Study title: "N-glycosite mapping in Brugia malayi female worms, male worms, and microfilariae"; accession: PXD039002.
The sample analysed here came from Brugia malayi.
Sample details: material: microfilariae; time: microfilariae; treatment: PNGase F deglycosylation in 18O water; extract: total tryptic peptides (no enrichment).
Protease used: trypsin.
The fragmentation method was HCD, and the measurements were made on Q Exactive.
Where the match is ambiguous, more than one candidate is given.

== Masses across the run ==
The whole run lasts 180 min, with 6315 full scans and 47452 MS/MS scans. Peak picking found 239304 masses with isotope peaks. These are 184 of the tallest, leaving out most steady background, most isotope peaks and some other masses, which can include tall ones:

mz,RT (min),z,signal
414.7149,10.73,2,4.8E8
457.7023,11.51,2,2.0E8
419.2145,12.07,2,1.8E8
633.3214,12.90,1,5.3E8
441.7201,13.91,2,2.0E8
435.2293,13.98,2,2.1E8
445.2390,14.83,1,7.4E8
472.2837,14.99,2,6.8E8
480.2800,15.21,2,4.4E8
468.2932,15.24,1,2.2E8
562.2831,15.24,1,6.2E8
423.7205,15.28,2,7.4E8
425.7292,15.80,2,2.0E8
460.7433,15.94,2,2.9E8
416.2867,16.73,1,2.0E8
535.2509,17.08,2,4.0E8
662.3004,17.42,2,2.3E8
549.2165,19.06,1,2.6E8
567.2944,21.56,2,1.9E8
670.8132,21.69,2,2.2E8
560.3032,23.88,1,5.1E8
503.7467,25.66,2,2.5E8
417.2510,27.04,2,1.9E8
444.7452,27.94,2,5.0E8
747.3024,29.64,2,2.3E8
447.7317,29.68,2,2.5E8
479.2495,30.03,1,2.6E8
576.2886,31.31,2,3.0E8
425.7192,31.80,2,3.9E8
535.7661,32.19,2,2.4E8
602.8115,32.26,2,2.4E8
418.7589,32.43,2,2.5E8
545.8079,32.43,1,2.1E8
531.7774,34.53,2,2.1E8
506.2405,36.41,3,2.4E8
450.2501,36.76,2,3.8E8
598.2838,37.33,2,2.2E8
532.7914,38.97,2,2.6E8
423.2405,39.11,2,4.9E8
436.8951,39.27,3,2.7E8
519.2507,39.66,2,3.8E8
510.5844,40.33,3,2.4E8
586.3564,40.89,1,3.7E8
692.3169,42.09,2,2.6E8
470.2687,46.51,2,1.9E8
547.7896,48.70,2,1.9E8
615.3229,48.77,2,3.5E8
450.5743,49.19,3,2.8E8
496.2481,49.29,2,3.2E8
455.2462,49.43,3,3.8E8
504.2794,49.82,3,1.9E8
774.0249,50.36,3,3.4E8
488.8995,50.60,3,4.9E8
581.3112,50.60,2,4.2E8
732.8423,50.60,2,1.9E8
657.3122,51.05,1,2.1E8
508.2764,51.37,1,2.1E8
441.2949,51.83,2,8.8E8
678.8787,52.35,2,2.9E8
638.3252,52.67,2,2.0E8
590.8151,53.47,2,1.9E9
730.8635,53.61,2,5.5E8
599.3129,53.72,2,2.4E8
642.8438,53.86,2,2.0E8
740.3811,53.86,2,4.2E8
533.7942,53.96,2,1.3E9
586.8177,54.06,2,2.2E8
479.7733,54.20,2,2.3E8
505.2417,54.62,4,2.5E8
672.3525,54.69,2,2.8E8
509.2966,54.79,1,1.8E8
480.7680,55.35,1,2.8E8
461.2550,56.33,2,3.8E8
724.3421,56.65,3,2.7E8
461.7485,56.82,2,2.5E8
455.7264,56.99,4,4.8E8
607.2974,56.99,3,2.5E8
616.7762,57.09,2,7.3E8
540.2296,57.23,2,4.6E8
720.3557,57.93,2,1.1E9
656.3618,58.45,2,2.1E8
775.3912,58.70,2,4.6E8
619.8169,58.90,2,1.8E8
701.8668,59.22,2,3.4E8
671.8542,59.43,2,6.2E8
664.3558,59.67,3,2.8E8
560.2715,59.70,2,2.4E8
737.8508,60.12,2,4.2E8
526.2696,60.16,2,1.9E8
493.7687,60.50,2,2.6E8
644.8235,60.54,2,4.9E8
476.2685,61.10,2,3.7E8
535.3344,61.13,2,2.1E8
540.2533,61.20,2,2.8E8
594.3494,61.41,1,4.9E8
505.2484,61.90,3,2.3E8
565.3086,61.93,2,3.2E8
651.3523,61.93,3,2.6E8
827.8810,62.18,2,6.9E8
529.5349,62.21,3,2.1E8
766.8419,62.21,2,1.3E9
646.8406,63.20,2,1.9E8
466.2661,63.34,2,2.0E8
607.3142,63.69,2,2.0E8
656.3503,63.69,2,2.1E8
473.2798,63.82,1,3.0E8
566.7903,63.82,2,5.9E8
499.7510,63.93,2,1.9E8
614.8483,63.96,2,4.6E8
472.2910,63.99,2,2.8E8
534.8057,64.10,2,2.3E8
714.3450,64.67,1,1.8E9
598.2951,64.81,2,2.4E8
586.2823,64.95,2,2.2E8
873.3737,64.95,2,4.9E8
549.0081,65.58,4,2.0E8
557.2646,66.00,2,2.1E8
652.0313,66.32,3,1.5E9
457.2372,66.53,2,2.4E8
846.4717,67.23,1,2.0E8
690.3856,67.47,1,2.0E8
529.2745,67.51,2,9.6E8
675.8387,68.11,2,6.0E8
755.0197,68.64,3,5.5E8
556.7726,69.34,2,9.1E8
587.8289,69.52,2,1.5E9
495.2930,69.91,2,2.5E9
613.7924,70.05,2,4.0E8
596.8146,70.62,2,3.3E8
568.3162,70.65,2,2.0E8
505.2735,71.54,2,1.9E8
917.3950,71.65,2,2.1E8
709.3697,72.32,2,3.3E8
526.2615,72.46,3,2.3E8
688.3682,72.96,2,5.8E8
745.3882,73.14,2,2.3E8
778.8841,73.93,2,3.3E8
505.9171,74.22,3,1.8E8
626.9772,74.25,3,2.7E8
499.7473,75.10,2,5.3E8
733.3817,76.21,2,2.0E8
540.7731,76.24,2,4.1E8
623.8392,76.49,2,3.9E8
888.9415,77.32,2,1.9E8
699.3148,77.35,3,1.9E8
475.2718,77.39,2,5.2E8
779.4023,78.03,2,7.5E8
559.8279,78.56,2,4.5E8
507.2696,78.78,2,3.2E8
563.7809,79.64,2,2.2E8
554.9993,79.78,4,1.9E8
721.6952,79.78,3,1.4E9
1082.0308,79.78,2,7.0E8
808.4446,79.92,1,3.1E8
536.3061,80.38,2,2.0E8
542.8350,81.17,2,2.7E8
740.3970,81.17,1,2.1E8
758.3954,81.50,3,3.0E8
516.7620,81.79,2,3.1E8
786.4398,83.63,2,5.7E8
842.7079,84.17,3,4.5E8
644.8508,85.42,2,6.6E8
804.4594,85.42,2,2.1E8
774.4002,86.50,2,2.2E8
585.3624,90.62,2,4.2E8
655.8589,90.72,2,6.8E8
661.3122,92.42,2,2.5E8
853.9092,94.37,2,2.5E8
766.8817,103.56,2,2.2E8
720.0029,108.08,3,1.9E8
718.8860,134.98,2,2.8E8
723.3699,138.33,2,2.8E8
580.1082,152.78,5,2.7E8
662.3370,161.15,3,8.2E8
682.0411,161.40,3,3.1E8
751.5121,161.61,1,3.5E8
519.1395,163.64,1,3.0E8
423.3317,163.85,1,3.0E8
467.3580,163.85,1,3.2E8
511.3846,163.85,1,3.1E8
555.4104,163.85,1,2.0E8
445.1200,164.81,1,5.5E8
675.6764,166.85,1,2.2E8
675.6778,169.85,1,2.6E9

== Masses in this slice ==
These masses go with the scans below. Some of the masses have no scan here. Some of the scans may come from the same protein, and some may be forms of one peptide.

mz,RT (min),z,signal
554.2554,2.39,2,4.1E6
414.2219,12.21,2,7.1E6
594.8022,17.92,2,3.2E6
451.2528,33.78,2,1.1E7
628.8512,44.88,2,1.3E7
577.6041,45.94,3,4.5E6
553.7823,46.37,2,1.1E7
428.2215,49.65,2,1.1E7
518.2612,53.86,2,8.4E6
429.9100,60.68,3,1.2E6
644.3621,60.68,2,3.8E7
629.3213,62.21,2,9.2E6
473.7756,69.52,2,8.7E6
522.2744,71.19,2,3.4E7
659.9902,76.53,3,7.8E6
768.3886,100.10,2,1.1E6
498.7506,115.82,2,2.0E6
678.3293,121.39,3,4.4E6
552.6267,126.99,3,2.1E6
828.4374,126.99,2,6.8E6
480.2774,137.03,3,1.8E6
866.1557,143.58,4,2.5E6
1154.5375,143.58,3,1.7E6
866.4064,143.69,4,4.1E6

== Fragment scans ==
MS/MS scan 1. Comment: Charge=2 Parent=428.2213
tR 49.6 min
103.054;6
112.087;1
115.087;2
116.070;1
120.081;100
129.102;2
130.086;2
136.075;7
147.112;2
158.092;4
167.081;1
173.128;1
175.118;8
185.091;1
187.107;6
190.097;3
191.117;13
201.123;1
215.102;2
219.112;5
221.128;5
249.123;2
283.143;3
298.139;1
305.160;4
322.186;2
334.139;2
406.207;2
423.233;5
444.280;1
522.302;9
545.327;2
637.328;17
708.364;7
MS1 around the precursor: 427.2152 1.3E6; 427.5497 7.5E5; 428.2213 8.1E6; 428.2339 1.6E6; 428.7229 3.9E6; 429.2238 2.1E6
Fragment assignments: 112.09 (imm R-NH3) | 120.08 (imm F) | 158.09 (y1-NH3) | 173.13 (int VT-CO) | 175.12 (y1) | 187.11 (int DV-CO) | 191.12 (a2) | 201.12 (int VT) | 215.10 (int DV) | 219.11 (b2) | 221.13 (int TF-CO) | 249.12 (int TF) | 305.16 (y2-NH3) | 322.19 (y2) | 334.14 (b3) | 406.21 (y3-NH3) | 423.23 (y3) | 522.30 (y4) | 637.33 (y5) | 708.36 (y6)
Best candidate: FADVTFR [firm, 99%]

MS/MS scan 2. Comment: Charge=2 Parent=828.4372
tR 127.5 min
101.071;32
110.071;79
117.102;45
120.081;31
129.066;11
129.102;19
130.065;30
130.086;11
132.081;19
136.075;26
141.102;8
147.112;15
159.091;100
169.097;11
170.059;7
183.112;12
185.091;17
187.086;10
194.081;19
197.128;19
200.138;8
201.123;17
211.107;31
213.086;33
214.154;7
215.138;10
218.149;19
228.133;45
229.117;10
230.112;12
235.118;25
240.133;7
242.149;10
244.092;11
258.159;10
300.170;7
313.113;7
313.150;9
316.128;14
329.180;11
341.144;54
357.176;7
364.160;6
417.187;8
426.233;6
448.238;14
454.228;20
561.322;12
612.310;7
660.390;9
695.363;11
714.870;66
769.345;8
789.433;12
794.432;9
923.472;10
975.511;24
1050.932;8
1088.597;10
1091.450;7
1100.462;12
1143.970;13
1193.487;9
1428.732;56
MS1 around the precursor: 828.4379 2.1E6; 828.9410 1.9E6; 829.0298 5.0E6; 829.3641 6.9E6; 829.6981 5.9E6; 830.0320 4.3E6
Fragment assignments: 101.07 (imm Q) | 129.10 (y1-H2O) | 130.09 (y1-NH3) | 147.11 (y1) | 159.09 (imm W) | 200.14 (a2) | 201.12 (y2-NH3) | 211.11 (b2-NH3) | 218.15 (y2) | 228.13 (b2) | 329.18 (y3-H2O) | 341.14 (int QPD) | 357.18 (int DQL) | 448.24 (y4) | 454.23 (int PDQL) | 561.32 (y5) | 660.39 (y6) | 714.87 (y12++) | 769.35 (int PDQLWE) | 789.43 (y7) | 975.51 (y8) | 1088.60 (y9) | 1428.73 (y12)
Best candidate: VQPDQLWEVLTEAK [firm, 99%]

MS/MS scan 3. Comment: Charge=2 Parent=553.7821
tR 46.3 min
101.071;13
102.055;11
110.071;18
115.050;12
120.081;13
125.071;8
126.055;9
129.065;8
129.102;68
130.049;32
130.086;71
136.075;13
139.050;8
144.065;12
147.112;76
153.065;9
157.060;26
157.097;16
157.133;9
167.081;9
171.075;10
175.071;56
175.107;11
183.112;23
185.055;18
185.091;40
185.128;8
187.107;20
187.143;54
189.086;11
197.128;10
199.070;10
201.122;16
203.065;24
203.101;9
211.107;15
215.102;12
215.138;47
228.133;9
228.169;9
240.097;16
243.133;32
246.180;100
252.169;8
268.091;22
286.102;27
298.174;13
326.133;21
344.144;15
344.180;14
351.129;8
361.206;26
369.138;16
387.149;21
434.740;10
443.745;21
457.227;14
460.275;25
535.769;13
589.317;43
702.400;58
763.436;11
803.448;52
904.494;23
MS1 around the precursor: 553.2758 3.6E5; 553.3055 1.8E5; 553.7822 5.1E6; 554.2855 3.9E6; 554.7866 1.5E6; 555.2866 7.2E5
Fragment assignments: 102.06 (imm E) | 129.10 (y1-H2O) | 130.09 (y1-NH3) | 147.11 (y1) | 171.08 (int ST-H2O) | 175.07 (a2) | 175.11 (int TT-CO) | 185.06 (b2-H2O) | 185.09 (int TT-H2O) | 187.11 (int VD-CO) | 187.14 (int TL-CO) | 189.09 (int ST) | 197.13 (int TL-H2O) | 203.07 (b2) | 203.10 (int TT) | 215.10 (int VD) | 215.14 (int TL) | 228.17 (y2-H2O) | 243.13 (int LE) | 246.18 (y2) | 286.10 (b3-H2O) | 326.13 (int EVD-H2O) | 344.14 (int EVD) | 344.18 (y3-NH3) | 361.21 (y3) | 387.15 (b4-H2O) | 443.75 (y8-H2O++) | 457.23 (int LEVD) | 460.28 (y4) | 589.32 (y5) | 702.40 (y6) | 803.45 (y7) | 904.49 (y8)
Best candidate: DSTTLEVDVK [firm, 99%]

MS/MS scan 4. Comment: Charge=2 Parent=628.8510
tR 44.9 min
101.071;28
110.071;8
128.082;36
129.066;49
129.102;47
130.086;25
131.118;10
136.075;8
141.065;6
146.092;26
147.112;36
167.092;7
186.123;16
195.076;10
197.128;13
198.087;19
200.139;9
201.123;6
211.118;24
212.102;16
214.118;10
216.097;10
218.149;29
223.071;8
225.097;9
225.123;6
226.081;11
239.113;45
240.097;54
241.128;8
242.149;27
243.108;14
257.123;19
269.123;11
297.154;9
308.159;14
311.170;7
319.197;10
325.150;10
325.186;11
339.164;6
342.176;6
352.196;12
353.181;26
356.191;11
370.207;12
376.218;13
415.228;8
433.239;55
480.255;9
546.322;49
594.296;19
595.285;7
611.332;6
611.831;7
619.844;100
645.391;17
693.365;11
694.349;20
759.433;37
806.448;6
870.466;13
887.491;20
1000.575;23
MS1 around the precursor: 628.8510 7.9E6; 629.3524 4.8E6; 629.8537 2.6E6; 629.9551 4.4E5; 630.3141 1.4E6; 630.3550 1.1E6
Fragment assignments: 101.07 (a1) | 129.10 (y1-H2O) | 130.09 (y1-NH3) | 147.11 (y1) | 186.12 (int NV-CO) | 198.09 (int GGT-H2O) | 200.14 (y2-H2O) | 201.12 (y2-NH3) | 214.12 (int NV) | 216.10 (int GGT) | 218.15 (y2) | 239.11 (b2-H2O) | 240.10 (b2-NH3) | 242.15 (int QL) | 243.11 (int QN) | 257.12 (b2) | 319.20 (y3) | 342.18 (int QNV) | 352.20 (b3-H2O) | 353.18 (b3-NH3) | 356.19 (int LQN) | 370.21 (b3) | 376.22 (y4) | 415.23 (y5-H2O) | 433.24 (y5) | 480.26 (b4-H2O) | 546.32 (y6) | 594.30 (b5-H2O) | 595.29 (b5-NH3) | 619.84 (p-H2O++) | 645.39 (y7) | 693.37 (b6-H2O) | 694.35 (b6-NH3) | 759.43 (y8) | 806.45 (b7-H2O) | 870.47 (y9-NH3) | 887.49 (y9) | 1000.58 (y10)
Best candidate: QQLQNVLGGTAK [firm, 99%]

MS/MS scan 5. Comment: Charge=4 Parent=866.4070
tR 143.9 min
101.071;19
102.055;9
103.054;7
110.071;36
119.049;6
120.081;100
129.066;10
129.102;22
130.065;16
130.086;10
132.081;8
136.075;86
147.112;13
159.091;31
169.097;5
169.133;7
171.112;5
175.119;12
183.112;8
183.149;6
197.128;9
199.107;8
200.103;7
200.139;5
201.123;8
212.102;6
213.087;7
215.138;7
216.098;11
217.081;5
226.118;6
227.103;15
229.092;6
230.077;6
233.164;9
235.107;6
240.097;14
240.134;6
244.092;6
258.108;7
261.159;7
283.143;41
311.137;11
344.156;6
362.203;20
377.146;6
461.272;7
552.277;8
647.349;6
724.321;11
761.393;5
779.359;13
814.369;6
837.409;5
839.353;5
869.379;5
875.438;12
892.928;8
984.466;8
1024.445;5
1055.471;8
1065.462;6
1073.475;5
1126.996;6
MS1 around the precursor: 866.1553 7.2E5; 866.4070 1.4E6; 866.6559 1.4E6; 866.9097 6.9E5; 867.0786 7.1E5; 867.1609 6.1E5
Fragment assignments: 101.07 (imm Q) | 102.06 (imm E) | 110.07 (imm H) | 120.08 (imm F) | 129.10 (y1-H2O) | 130.09 (y1-NH3) | 136.08 (imm Y) | 147.11 (y1) | 159.09 (imm W) | 171.11 (int VA) | 197.13 (int TL-H2O) | 200.10 (int AQ) | 215.14 (int TL) | 216.10 (int QS) | 229.09 (int NN) | 235.11 (int SF) | 240.10 (int EQ-H2O) | 244.09 (int NE) | 258.11 (int EQ) | 283.14 (a2) | 311.14 (b2) | 344.16 (int QSQ) | 362.20 (y3) | 461.27 (y4) | 647.35 (y5) | 761.39 (y6) | 875.44 (y7) | 1073.48 (b18++)
Best candidate: FYYGETLHSFSNEQSQQVAQEINNWVSQK picked at isotope +1 [good, 90%]

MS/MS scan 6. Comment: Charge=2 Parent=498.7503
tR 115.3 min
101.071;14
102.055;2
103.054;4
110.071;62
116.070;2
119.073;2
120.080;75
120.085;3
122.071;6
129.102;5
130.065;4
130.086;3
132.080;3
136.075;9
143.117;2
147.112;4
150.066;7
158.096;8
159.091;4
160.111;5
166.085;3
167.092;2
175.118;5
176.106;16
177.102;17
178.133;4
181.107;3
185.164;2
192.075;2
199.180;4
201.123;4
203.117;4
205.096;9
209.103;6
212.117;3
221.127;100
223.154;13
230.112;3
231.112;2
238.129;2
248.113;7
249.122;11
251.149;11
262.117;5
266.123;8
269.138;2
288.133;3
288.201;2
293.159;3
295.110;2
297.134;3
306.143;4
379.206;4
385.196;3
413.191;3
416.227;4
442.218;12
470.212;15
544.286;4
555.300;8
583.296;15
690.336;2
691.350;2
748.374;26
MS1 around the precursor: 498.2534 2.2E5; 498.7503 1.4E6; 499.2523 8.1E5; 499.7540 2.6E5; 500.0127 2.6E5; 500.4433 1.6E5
Fragment assignments: 110.07 (imm H) | 120.08 (imm F) | 166.09 (y1) | 177.10 (int FG-CO) | 181.11 (int AH-CO) | 205.10 (int FG) | 209.10 (int AH) | 221.13 (a2) | 223.15 (int HI-CO) | 231.11 (b2-H2O) | 249.12 (b2) | 251.15 (int HI) | 262.12 (int GFG) | 266.12 (int GAH) | 288.13 (b3-H2O) | 306.14 (b3) | 379.21 (int GAHI) | 413.19 (int FGAH) | 416.23 (y3) | 544.29 (y5) | 691.35 (y6) | 748.37 (y7)
Best candidate: TFGFGAHIF [firm, 98%]

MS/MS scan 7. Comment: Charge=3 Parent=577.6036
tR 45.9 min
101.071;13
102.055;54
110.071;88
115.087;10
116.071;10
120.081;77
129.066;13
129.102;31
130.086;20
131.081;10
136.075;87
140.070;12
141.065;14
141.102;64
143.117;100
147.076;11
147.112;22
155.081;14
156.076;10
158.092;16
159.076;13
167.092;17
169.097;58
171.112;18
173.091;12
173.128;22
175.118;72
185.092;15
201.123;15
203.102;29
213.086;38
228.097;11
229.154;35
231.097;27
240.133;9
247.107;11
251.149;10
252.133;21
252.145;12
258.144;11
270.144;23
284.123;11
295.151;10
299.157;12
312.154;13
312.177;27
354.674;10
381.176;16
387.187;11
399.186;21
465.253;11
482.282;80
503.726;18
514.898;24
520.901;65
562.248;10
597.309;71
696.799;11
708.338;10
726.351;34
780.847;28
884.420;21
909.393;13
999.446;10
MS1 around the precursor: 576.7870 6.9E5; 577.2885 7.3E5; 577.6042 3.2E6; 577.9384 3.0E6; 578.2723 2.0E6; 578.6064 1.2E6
Fragment assignments: 102.06 (imm E) | 110.07 (imm H) | 131.08 (int GT-CO) | 136.08 (imm Y) | 141.07 (int GT-H2O) | 141.10 (int PA-CO) | 143.12 (a2) | 155.08 (int AT-H2O) | 158.09 (y1-NH3) | 159.08 (int GT) | 169.10 (int PA) | 171.11 (b2) | 173.09 (int AT) | 175.12 (y1) | 203.10 (int TE-CO) | 213.09 (int TE-H2O) | 231.10 (int TE) | 251.15 (int LH) | 252.13 (int PAT-H2O) | 270.14 (int PAT) | 295.15 (y2-NH3) | 299.16 (y5++) | 312.18 (y2) | 354.67 (y6-H2O++) | 399.19 (int PATE) | 465.25 (y4-NH3) | 482.28 (y4) | 520.90 (y14+++) | 562.25 (int PATEY) | 597.31 (y5) | 696.80 (y12++) | 708.34 (y6-H2O) | 726.35 (y6) | 780.85 (y14++) | 884.42 (y8) | 999.45 (y9)
Best candidate: GIPATEYDGTEN[+0.9840]GLHR [firm, 99%]

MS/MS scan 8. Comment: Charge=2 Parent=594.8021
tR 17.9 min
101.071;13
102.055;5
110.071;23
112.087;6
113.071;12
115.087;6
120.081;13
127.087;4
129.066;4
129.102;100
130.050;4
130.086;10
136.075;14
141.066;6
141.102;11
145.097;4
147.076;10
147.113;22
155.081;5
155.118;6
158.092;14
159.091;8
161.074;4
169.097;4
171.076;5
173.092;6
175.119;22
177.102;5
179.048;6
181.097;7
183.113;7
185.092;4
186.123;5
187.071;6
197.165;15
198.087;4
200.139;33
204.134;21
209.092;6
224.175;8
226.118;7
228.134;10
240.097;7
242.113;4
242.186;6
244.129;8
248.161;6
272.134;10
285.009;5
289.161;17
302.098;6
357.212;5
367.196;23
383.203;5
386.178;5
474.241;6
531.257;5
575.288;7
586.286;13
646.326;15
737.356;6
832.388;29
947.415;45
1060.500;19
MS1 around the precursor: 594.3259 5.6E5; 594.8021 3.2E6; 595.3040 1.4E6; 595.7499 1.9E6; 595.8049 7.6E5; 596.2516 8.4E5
Fragment assignments: 102.06 (imm E) | 112.09 (imm R-NH3) | 158.09 (y1-NH3) | 175.12 (y1) | 224.18 (b2-H2O) | 226.12 (int ATA-H2O) | 242.19 (b2) | 244.13 (int ATA) | 272.13 (y2-NH3) | 289.16 (y2) | 302.10 (int DGE) | 357.21 (b3) | 386.18 (y3-NH3) | 474.24 (y4) | 575.29 (y5) | 586.29 (p-NH3++) | 646.33 (y6) | 832.39 (y8) | 947.42 (y9) | 1060.50 (y10)
Best candidate: KLDGEATANNR [firm, 99%]

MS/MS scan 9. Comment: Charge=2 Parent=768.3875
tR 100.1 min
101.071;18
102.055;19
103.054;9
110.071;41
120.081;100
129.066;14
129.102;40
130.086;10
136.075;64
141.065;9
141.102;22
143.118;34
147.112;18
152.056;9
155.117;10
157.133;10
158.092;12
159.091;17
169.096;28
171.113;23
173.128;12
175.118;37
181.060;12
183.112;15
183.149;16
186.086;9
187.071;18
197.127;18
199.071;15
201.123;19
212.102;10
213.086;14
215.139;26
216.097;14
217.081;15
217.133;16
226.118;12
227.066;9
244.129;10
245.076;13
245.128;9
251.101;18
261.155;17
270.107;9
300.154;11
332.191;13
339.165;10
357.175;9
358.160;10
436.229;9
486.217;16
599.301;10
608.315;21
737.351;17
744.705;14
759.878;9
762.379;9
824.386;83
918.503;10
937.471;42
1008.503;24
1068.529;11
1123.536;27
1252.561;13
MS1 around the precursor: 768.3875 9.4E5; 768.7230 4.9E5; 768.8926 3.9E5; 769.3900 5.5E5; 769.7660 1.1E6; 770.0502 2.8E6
Fragment assignments: 102.06 (imm E) | 120.08 (imm F) | 143.12 (a2) | 158.09 (y1-NH3) | 171.11 (b2) | 175.12 (y1) | 300.15 (int GIE) | 358.16 (int IED) | 436.23 (y3) | 599.30 (b6) | 608.32 (y5) | 737.35 (y6) | 759.88 (p-NH3++) | 824.39 (y7) | 937.47 (y8) | 1008.50 (y9) | 1123.54 (y10) | 1252.56 (y11)
Best candidate: IGIEDAISETANFR [firm, 99%]

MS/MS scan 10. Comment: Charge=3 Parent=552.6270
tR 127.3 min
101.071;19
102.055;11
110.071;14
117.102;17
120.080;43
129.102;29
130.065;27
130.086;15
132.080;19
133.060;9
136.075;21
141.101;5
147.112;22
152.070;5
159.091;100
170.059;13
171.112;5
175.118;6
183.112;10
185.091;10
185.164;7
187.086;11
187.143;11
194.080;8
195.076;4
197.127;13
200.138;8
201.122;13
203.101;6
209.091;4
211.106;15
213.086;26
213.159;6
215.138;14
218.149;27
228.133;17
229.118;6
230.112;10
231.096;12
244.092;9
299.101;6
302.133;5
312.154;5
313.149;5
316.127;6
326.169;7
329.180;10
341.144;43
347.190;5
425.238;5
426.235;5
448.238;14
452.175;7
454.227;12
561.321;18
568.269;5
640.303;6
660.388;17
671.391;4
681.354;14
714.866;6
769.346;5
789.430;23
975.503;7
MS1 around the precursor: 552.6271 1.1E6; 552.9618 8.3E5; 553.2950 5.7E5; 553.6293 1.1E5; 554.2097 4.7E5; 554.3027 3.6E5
The same neutral mass as scan 2, at another charge and at about the same time. The peaks in common include that scan's y1, y2, y4, y5, y6, y7, y8 and y12++.
Fragment assignments: 101.07 (imm Q) | 102.06 (imm E) | 129.10 (y1-H2O) | 130.09 (y1-NH3) | 147.11 (y1) | 159.09 (imm W) | 200.14 (a2) | 201.12 (y2-NH3) | 211.11 (b2-NH3) | 218.15 (y2) | 228.13 (b2) | 302.13 (int TEA) | 329.18 (y3-H2O) | 341.14 (int QPD) | 347.19 (y3) | 448.24 (y4) | 454.23 (int PDQL) | 561.32 (y5) | 568.27 (b5) | 640.30 (int PDQLW) | 660.39 (y6) | 681.35 (b6) | 714.87 (y12++) | 769.35 (int PDQLWE) | 789.43 (y7) | 975.50 (y8)
Best candidate: VQPDQLWEVLTEAK [firm, 99%]

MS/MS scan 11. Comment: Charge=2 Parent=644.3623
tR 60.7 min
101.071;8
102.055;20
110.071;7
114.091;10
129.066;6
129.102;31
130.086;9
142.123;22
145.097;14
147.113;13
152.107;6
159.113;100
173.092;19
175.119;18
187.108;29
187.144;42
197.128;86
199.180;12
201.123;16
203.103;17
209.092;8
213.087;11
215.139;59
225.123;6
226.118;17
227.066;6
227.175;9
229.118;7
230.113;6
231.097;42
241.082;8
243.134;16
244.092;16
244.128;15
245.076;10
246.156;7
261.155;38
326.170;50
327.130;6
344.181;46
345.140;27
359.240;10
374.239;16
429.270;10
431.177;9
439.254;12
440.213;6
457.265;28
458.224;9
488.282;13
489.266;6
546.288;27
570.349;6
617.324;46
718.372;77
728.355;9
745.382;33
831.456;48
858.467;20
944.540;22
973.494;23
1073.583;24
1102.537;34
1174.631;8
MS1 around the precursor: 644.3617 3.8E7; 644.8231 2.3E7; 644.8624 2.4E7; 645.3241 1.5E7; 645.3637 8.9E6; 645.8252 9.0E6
Fragment assignments: 101.07 (int AG-CO) | 102.06 (imm E) | 129.07 (int AG) | 129.10 (y1-H2O) | 130.09 (y1-NH3) | 145.10 (int TA-CO) | 147.11 (y1) | 173.09 (int TA) | 187.14 (a2) | 197.13 (b2-H2O) | 199.18 (int LI-CO) | 201.12 (int DI-CO) | 203.10 (int TE-CO) | 213.09 (int TE-H2O) | 215.14 (b2) | 225.12 (int EL-H2O) | 227.18 (int LI) | 229.12 (int DI) | 230.11 (int TAG) | 231.10 (int TE) | 243.13 (int EL) | 244.09 (int AGD) | 244.13 (y2-NH3) | 261.16 (y2) | 326.17 (b3-H2O) | 344.18 (b3) | 345.14 (int TAGD) | 374.24 (y3) | 429.27 (a4) | 439.25 (b4-H2O) | 457.27 (b4) | 489.27 (y4) | 546.29 (y5) | 570.35 (b5) | 617.32 (y6) | 718.37 (y7) | 831.46 (y8) | 944.54 (y9) | 1073.58 (y10) | 1174.63 (y11)
Best candidate: ITELITAGDINK [firm, 99%]
Likely also present: SVEDIQEELAR/2 at m/z 644.82, with 175.12 (y1) | 187.11 (b2) | 246.16 (y2) | 359.24 (y3) | 431.18 (b4) | 488.28 (y4) | 745.38 (y6) | 858.47 (y7) | 973.49 (y8) | 1102.54 (y9)

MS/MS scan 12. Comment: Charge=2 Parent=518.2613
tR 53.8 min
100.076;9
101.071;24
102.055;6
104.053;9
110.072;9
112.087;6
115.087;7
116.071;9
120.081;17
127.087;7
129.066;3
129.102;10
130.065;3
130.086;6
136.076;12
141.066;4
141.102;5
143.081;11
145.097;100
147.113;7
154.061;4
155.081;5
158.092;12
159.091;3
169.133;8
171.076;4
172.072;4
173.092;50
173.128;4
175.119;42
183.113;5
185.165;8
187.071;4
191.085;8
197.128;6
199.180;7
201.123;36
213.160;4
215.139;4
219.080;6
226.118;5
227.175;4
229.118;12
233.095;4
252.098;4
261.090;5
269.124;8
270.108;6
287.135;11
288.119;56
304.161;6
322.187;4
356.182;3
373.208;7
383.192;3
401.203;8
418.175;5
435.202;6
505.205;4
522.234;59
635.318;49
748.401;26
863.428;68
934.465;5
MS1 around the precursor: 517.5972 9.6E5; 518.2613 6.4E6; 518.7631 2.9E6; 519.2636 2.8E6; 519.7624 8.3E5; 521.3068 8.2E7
Fragment assignments: 102.06 (imm E) | 104.05 (imm M) | 112.09 (imm R-NH3) | 145.10 (a2) | 155.08 (b2-H2O) | 158.09 (y1-NH3) | 173.09 (b2) | 173.13 (int LS-CO) | 175.12 (y1) | 183.11 (int LS-H2O) | 187.07 (int AD) | 191.09 (int SM-CO) | 199.18 (int LL-CO) | 201.12 (int LS) | 219.08 (int SM) | 227.18 (int LL) | 229.12 (int DL) | 233.10 (int ME-CO) | 261.09 (int ME) | 270.11 (b3-H2O) | 287.14 (y2-NH3) | 288.12 (b3) | 304.16 (y2) | 373.21 (a4) | 383.19 (b4-H2O) | 401.20 (b4) | 418.18 (y3-NH3) | 435.20 (y3) | 505.21 (y4-NH3) | 522.23 (y4) | 635.32 (y5) | 748.40 (y6) | 863.43 (y7) | 934.47 (y8)
Best candidate: TADLLSMER [firm, 99%]

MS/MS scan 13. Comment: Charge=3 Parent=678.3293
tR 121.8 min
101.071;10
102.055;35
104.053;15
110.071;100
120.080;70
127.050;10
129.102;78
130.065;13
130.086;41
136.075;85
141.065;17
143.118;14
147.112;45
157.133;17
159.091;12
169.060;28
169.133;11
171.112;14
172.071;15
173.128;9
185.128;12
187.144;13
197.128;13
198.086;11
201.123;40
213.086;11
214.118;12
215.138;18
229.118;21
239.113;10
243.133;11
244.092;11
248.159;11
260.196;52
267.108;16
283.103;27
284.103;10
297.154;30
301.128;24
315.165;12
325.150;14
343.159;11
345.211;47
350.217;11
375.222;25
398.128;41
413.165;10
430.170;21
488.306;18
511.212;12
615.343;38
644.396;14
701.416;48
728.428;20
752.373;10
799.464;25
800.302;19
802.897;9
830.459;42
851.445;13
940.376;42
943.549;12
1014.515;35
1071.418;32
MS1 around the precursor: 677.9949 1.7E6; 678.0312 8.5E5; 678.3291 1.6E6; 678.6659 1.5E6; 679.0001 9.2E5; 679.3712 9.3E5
Fragment assignments: nothing assigned
Best candidate: no peptide assigned

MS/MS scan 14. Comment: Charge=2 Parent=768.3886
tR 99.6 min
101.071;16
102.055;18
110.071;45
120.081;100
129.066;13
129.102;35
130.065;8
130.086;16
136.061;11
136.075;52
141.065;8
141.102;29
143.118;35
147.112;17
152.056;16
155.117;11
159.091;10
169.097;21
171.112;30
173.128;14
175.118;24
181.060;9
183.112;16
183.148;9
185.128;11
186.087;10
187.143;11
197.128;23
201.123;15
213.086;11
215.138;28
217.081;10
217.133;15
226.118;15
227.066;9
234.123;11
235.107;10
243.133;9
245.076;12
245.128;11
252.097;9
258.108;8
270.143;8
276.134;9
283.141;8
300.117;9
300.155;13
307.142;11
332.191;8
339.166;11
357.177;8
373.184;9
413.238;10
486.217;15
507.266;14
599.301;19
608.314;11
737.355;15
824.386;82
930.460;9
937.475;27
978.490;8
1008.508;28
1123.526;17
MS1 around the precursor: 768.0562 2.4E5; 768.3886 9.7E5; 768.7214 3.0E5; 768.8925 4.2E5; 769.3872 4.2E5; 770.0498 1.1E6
Same precursor as scan 9. Shared peaks include scan 9's b6, y1, y5, y6, y7, y8, y9 and y10.
Fragment assignments: 102.06 (imm E) | 120.08 (imm F) | 143.12 (a2) | 171.11 (b2) | 175.12 (y1) | 300.16 (int GIE) | 413.24 (b4) | 507.27 (y4) | 599.30 (b6) | 608.31 (y5) | 737.36 (y6) | 824.39 (y7) | 937.48 (y8) | 1008.51 (y9) | 1123.53 (y10)
Best candidate: IGIEDAISETANFR [firm, 98%]

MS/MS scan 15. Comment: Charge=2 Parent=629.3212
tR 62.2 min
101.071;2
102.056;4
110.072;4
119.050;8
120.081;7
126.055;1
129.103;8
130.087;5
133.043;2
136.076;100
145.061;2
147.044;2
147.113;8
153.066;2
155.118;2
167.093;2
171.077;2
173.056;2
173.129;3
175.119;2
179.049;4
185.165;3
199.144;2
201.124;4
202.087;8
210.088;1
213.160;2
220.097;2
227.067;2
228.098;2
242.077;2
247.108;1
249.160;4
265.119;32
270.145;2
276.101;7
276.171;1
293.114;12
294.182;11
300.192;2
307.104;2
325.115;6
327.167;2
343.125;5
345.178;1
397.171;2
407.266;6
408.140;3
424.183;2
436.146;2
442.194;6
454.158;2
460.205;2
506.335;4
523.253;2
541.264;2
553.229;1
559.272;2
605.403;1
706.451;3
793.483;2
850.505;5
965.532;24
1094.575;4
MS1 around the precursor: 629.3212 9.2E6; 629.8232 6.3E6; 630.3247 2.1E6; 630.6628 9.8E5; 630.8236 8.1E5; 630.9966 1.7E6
Fragment assignments: 102.06 (imm E) | 120.08 (imm F) | 129.10 (y1-H2O) | 130.09 (y1-NH3) | 136.08 (imm Y) | 145.06 (int GS) | 147.11 (y1) | 173.06 (int N[+0.9840]G) | 173.13 (int TV-CO) | 185.17 (int VI-CO) | 199.14 (int VV) | 201.12 (int TV) | 213.16 (int VI) | 265.12 (a2) | 276.17 (y2-H2O) | 293.11 (b2) | 294.18 (y2) | 300.19 (int TVV) | 345.18 (int GSTV) | 407.27 (y3) | 408.14 (b3) | 506.34 (y4) | 605.40 (y5) | 706.45 (y6) | 793.48 (y7) | 850.51 (y8) | 965.53 (y9) | 1094.58 (y10)
Best candidate: YEN[+0.9840]GSTVVIFK [firm, 99%]

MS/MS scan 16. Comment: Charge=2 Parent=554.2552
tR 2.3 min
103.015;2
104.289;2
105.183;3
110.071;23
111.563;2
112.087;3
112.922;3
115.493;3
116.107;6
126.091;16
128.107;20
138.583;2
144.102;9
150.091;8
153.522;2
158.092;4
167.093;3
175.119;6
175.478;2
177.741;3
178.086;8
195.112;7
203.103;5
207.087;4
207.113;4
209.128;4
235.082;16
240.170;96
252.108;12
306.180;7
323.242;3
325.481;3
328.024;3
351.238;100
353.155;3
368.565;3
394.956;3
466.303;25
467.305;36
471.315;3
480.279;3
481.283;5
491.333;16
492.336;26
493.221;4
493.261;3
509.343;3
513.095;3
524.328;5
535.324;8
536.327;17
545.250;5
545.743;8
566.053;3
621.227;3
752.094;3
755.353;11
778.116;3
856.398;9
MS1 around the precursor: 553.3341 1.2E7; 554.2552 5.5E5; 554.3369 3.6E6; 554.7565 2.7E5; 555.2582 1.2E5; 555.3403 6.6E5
Fragment assignments: 110.07 (imm H) | 112.09 (imm R-NH3) | 158.09 (y1-NH3) | 175.12 (y1) | 235.08 (b2-NH3) | 252.11 (b2) | 353.16 (b3) | 545.25 (p-H2O++) | 545.74 (p-NH3++) | 755.35 (y6) | 856.40 (y7)
Best candidate: NHTSHNQNR [speculative, 25%]

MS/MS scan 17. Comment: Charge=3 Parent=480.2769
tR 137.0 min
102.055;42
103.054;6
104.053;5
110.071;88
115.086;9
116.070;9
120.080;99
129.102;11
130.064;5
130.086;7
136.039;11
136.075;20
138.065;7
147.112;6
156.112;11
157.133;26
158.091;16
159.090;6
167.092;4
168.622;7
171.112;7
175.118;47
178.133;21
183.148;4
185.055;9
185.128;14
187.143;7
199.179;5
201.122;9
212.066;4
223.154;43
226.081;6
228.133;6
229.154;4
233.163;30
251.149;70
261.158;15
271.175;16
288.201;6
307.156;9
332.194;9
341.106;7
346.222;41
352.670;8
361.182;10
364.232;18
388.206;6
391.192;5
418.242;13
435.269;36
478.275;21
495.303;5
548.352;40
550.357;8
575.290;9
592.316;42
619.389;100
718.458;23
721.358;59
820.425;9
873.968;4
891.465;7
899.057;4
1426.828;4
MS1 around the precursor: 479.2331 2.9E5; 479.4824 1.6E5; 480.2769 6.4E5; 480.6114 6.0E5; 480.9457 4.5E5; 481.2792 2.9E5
Fragment assignments: 102.06 (imm E) | 110.07 (imm H) | 120.08 (imm F) | 157.13 (int AI-CO) | 158.09 (y1-NH3) | 171.11 (int VA) | 175.12 (y1) | 185.13 (int AI) | 223.15 (a2) | 228.13 (int LN) | 233.16 (int IF-CO) | 251.15 (b2) | 261.16 (int IF) | 271.18 (y2-NH3) | 288.20 (y2) | 332.19 (int AIF) | 346.22 (b3-H2O) | 352.67 (b6-NH3++) | 361.18 (b6++) | 364.23 (b3) | 418.24 (y3-NH3) | 435.27 (y3) | 478.28 (b4) | 548.35 (y4) | 575.29 (b5-NH3) | 592.32 (b5) | 619.39 (y5) | 718.46 (y6) | 721.36 (b6) | 820.43 (b7) | 891.47 (b8)
Best candidate: HLLNNEVAIFLR [firm, 99%]

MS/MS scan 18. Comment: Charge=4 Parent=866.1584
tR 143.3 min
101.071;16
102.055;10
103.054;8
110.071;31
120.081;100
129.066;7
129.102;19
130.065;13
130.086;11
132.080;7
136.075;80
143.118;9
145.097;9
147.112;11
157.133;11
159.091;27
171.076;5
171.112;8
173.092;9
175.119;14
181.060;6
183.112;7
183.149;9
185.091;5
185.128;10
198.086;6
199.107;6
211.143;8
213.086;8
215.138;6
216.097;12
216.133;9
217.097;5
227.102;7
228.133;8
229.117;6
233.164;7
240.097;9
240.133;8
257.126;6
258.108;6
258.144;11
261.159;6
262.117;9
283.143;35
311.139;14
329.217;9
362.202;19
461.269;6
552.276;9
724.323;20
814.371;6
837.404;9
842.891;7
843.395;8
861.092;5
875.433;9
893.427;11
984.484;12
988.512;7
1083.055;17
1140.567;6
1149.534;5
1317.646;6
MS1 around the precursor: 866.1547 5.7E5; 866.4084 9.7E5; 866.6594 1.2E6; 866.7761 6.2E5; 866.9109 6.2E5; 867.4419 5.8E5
Fragment assignments: 101.07 (imm Q) | 102.06 (imm E) | 110.07 (imm H) | 120.08 (imm F) | 129.10 (y1-H2O) | 130.09 (y1-NH3) | 136.08 (imm Y) | 143.12 (int VA-CO) | 147.11 (y1) | 159.09 (imm W) | 171.11 (int VA) | 173.09 (y3-NH3++) | 198.09 (int QS-H2O) | 215.14 (int TL) | 216.10 (int QS) | 228.13 (int QV) | 240.10 (int EQ-H2O) | 258.11 (int EQ) | 258.14 (y2-NH3) | 283.14 (a2) | 311.14 (b2) | 362.20 (y3) | 461.27 (y4) | 875.43 (y7) | 988.51 (y8)
Best candidate: FYYGETLHSFSNEQSQQVAQEINNWVSQK [tentative, 60%]

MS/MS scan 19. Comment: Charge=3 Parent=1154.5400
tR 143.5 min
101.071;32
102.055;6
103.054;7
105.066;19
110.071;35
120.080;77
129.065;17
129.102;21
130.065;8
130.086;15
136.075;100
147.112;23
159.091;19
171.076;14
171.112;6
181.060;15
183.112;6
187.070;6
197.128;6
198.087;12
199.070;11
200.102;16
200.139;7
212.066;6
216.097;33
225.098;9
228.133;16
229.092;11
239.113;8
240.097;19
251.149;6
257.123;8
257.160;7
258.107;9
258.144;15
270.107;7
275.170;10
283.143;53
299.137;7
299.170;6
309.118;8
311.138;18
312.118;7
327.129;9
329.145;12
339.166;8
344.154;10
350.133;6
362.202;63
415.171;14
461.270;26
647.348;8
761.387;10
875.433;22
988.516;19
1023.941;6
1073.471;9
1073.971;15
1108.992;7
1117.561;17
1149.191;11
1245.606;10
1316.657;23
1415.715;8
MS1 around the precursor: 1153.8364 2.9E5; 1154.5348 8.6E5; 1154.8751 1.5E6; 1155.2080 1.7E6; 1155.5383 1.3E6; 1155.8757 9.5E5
Fragment assignments: 101.07 (imm Q) | 102.06 (imm E) | 110.07 (imm H) | 120.08 (imm F) | 129.10 (y1-H2O) | 130.09 (y1-NH3) | 136.08 (imm Y) | 147.11 (y1) | 159.09 (imm W) | 171.11 (int VA) | 187.07 (int GE) | 198.09 (int QS-H2O) | 200.10 (int AQ) | 200.14 (int QV-CO) | 216.10 (int QS) | 225.10 (int HS) | 228.13 (int QV) | 229.09 (int NN) | 240.10 (int EQ-H2O) | 251.15 (int LH) | 257.12 (int QQ) | 257.16 (y2-H2O) | 258.11 (int EQ) | 258.14 (y2-NH3) | 275.17 (y2) | 283.14 (a2) | 299.17 (int QVA) | 311.14 (b2) | 329.15 (int AQE) | 344.15 (int QSQ) | 350.13 (int YGE) | 362.20 (y3) | 415.17 (int NNW) | 461.27 (y4) | 647.35 (y5) | 761.39 (y6) | 875.43 (y7) | 988.52 (y8) | 1023.94 (b17++) | 1073.47 (b18++) | 1073.97 (b18++ 13C) | 1108.99 (b19++) | 1117.56 (y9) | 1245.61 (y10) | 1316.66 (y11) | 1415.72 (y12)
Best candidate: FYYGETLHSFSNEQSQQVAQEINNWVSQK [good, 90%]

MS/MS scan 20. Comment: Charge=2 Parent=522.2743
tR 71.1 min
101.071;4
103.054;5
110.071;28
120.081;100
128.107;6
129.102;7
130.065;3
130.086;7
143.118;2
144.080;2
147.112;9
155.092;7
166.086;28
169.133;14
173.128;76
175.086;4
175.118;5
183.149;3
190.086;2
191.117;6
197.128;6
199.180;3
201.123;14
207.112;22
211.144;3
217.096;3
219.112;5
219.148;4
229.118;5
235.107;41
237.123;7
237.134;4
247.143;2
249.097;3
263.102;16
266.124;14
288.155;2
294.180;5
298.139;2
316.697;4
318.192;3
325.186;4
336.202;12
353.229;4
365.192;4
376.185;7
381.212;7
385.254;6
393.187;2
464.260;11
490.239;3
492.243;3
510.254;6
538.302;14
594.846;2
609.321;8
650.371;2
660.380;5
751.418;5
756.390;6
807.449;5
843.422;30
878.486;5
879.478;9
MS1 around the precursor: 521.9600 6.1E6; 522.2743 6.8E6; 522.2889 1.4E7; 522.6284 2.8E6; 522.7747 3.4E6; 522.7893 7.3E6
Fragment assignments: 120.08 (imm F) | 129.10 (y1-H2O) | 130.09 (y1-NH3) | 147.11 (y1) | 173.13 (a2) | 201.12 (b2) | 207.11 (int SF-CO) | 217.10 (int SF-H2O) | 219.15 (int FV-CO) | 229.12 (int VE) | 235.11 (int SF) | 247.14 (int FV) | 288.16 (b3) | 294.18 (y2) | 376.19 (int FVE) | 381.21 (y3) | 492.24 (y4-H2O) | 510.25 (y4) | 609.32 (y5) | 756.39 (y6) | 843.42 (y7)
Best candidate: SLSFVESFK [firm, 99%]

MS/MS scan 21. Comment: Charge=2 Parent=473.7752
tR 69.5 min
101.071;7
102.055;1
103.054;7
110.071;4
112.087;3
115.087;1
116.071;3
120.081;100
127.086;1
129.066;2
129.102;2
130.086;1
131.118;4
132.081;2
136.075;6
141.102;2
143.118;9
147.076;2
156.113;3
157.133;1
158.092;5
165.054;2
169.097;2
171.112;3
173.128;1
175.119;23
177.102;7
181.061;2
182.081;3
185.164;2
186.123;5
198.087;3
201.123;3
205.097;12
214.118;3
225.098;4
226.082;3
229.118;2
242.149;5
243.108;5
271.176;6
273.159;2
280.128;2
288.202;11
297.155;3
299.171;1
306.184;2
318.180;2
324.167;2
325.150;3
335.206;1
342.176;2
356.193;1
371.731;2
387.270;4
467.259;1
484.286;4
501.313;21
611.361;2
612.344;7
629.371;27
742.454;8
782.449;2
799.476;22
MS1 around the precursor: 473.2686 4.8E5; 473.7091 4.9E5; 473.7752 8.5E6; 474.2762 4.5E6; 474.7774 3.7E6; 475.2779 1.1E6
Fragment assignments: 101.07 (imm Q) | 112.09 (imm R-NH3) | 120.08 (imm F) | 143.12 (int GL-CO) | 158.09 (y1-NH3) | 171.11 (int GL) | 175.12 (y1) | 177.10 (a2) | 186.12 (int NV-CO) | 205.10 (b2) | 214.12 (int NV) | 242.15 (int LQ) | 243.11 (int QN) | 271.18 (y2-NH3) | 288.20 (y2) | 299.17 (int GLQ) | 318.18 (b3) | 342.18 (int QNV) | 356.19 (int LQN) | 371.73 (y6++) | 387.27 (y3) | 484.29 (y4-NH3) | 501.31 (y4) | 612.34 (y5-NH3) | 629.37 (y5) | 742.45 (y6) | 782.45 (y7-NH3) | 799.48 (y7)
Best candidate: FGLQNVLR [firm, 99%]

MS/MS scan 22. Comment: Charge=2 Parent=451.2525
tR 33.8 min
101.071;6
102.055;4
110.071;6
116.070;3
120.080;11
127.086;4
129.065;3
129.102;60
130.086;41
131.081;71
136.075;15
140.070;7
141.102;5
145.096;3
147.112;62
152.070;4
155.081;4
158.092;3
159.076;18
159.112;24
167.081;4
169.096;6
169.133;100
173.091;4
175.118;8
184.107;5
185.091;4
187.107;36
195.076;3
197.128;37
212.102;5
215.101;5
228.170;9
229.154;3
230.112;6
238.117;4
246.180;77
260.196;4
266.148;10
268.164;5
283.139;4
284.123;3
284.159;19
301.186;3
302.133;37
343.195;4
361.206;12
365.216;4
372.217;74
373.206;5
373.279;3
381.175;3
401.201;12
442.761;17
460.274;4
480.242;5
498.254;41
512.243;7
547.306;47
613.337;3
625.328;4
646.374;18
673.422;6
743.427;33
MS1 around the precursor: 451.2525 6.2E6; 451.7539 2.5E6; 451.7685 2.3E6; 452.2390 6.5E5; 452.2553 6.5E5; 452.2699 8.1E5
Fragment assignments: 129.10 (y1-H2O) | 130.09 (y1-NH3) | 131.08 (a2) | 141.10 (int AP-CO) | 147.11 (y1) | 159.08 (b2) | 159.11 (int VS-CO) | 169.10 (int AP) | 169.13 (int PV-CO) | 187.11 (int VS) | 197.13 (int PV) | 215.10 (int VD) | 228.17 (y2-H2O) | 229.15 (y2-NH3) | 238.12 (b3-H2O) | 246.18 (y2) | 266.15 (int PVS-H2O) | 268.16 (int APV) | 284.12 (int SVD-H2O) | 284.16 (int PVS) | 302.13 (int SVD) | 343.20 (y3-H2O) | 361.21 (y3) | 372.22 (y7++) | 401.20 (int VSVD) | 460.27 (y4) | 498.25 (int PVSVD) | 547.31 (y5) | 646.37 (y6) | 743.43 (y7)
Best candidate: SAPVSVDVK [firm, 99%]

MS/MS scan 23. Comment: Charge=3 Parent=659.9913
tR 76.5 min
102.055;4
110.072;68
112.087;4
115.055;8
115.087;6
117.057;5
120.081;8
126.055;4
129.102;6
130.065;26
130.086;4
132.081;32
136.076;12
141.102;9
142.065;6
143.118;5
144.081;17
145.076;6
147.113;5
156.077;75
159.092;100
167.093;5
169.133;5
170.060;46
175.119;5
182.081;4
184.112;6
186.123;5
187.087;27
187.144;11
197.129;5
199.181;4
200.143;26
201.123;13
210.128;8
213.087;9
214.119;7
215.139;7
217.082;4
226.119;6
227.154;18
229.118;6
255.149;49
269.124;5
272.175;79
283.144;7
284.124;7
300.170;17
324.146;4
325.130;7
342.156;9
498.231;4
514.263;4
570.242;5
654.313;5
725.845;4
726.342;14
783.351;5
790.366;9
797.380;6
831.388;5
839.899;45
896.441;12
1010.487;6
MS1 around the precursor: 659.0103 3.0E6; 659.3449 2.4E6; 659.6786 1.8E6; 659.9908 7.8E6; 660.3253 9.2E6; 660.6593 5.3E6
Fragment assignments: 102.06 (imm E) | 110.07 (imm H) | 112.09 (imm R-NH3) | 156.08 (y1) | 159.09 (imm W) | 186.12 (int VN-CO) | 201.12 (int VE-CO) | 213.09 (int PD) | 214.12 (int VN) | 229.12 (int VE) | 272.18 (a2) | 284.12 (int PDA) | 300.17 (b2) | 324.15 (y2-H2O) | 342.16 (y2) | 498.23 (int ERPD) | 514.26 (int VEER) | 570.24 (y4) | 654.31 (p-NH3+++) | 725.85 (y12++) | 783.35 (y6) | 790.37 (y13++) | 831.39 (y14-NH3++) | 839.90 (y14++) | 896.44 (y15++)
Best candidate: WIVEERPDAVNVNNWH [firm, 99%]

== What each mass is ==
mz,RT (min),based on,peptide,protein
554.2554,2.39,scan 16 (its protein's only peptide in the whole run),NHTSHNQNR (only a guess),"bma-rpl-29, if the peptide is right (rests on one peptide)"
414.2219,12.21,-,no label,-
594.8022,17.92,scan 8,KLDGEATANNR,bma-ahsa-1
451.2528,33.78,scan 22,SAPVSVDVK,bma-ahsa-1
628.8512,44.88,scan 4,QQLQNVLGGTAK,Bm3467 (A0A158PXG5)
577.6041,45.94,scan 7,GIPATEYDGTEN[+0.9840]GLHR,bma-ahsa-1
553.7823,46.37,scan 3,DSTTLEVDVK,bma-ahsa-1
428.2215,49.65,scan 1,FADVTFR,bma-ahsa-1
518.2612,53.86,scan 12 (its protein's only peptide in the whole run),TADLLSMER,bma-tmem-258 (rests on one peptide)
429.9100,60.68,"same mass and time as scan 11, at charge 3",ITELITAGDINK,Bm3467 (A0A158PXG5)
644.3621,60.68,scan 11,ITELITAGDINK,Bm3467 (A0A158PXG5)
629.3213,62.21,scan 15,YEN[+0.9840]GSTVVIFK,bma-ahsa-1
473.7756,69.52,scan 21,FGLQNVLR,Bm3467 (A0A158PXG5)
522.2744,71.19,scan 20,SLSFVESFK,bma-ahsa-1
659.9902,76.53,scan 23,WIVEERPDAVNVNNWH,bma-ahsa-1
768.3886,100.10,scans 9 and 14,IGIEDAISETANFR,Bm3467 (A0A158PXG5)
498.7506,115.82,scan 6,TFGFGAHIF,bma-ahsa-1
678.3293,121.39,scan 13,no label,-
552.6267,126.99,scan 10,VQPDQLWEVLTEAK,bma-ahsa-1
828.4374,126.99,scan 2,VQPDQLWEVLTEAK,bma-ahsa-1
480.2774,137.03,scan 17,HLLNNEVAIFLR,bma-ahsa-1
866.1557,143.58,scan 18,FYYGETLHSFSNEQSQQVAQEINNWVSQK (uncertain),"Bm3467 (A0A158PXG5), if the peptide is right"
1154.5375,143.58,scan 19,FYYGETLHSFSNEQSQQVAQEINNWVSQK,Bm3467 (A0A158PXG5)
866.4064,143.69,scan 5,FYYGETLHSFSNEQSQQVAQEINNWVSQK picked at isotope +1,Bm3467 (A0A158PXG5)

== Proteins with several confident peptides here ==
- Scans 1, 2, 3, 6, 7, 8, 10, 15, 17, 20, 22 and 23: 11 peptides of Bm1892 (bma-ahsa-1, A0A0H5SAB9). These scans cover residues 11-26, 49-59, 63-73, 136-147, 209-240, 294-300, 306-331 and 340-348 of its 348 residues.
- Scans 4, 5, 9, 11, 14, 19 and 21: 5 peptides of Bm3467 (Bm3467, A0A158PXG5). These scans cover residues 73-84, 133-161, 166-177, 257-264 and 305-318 of its 389 residues. Scan 18 may belong here too.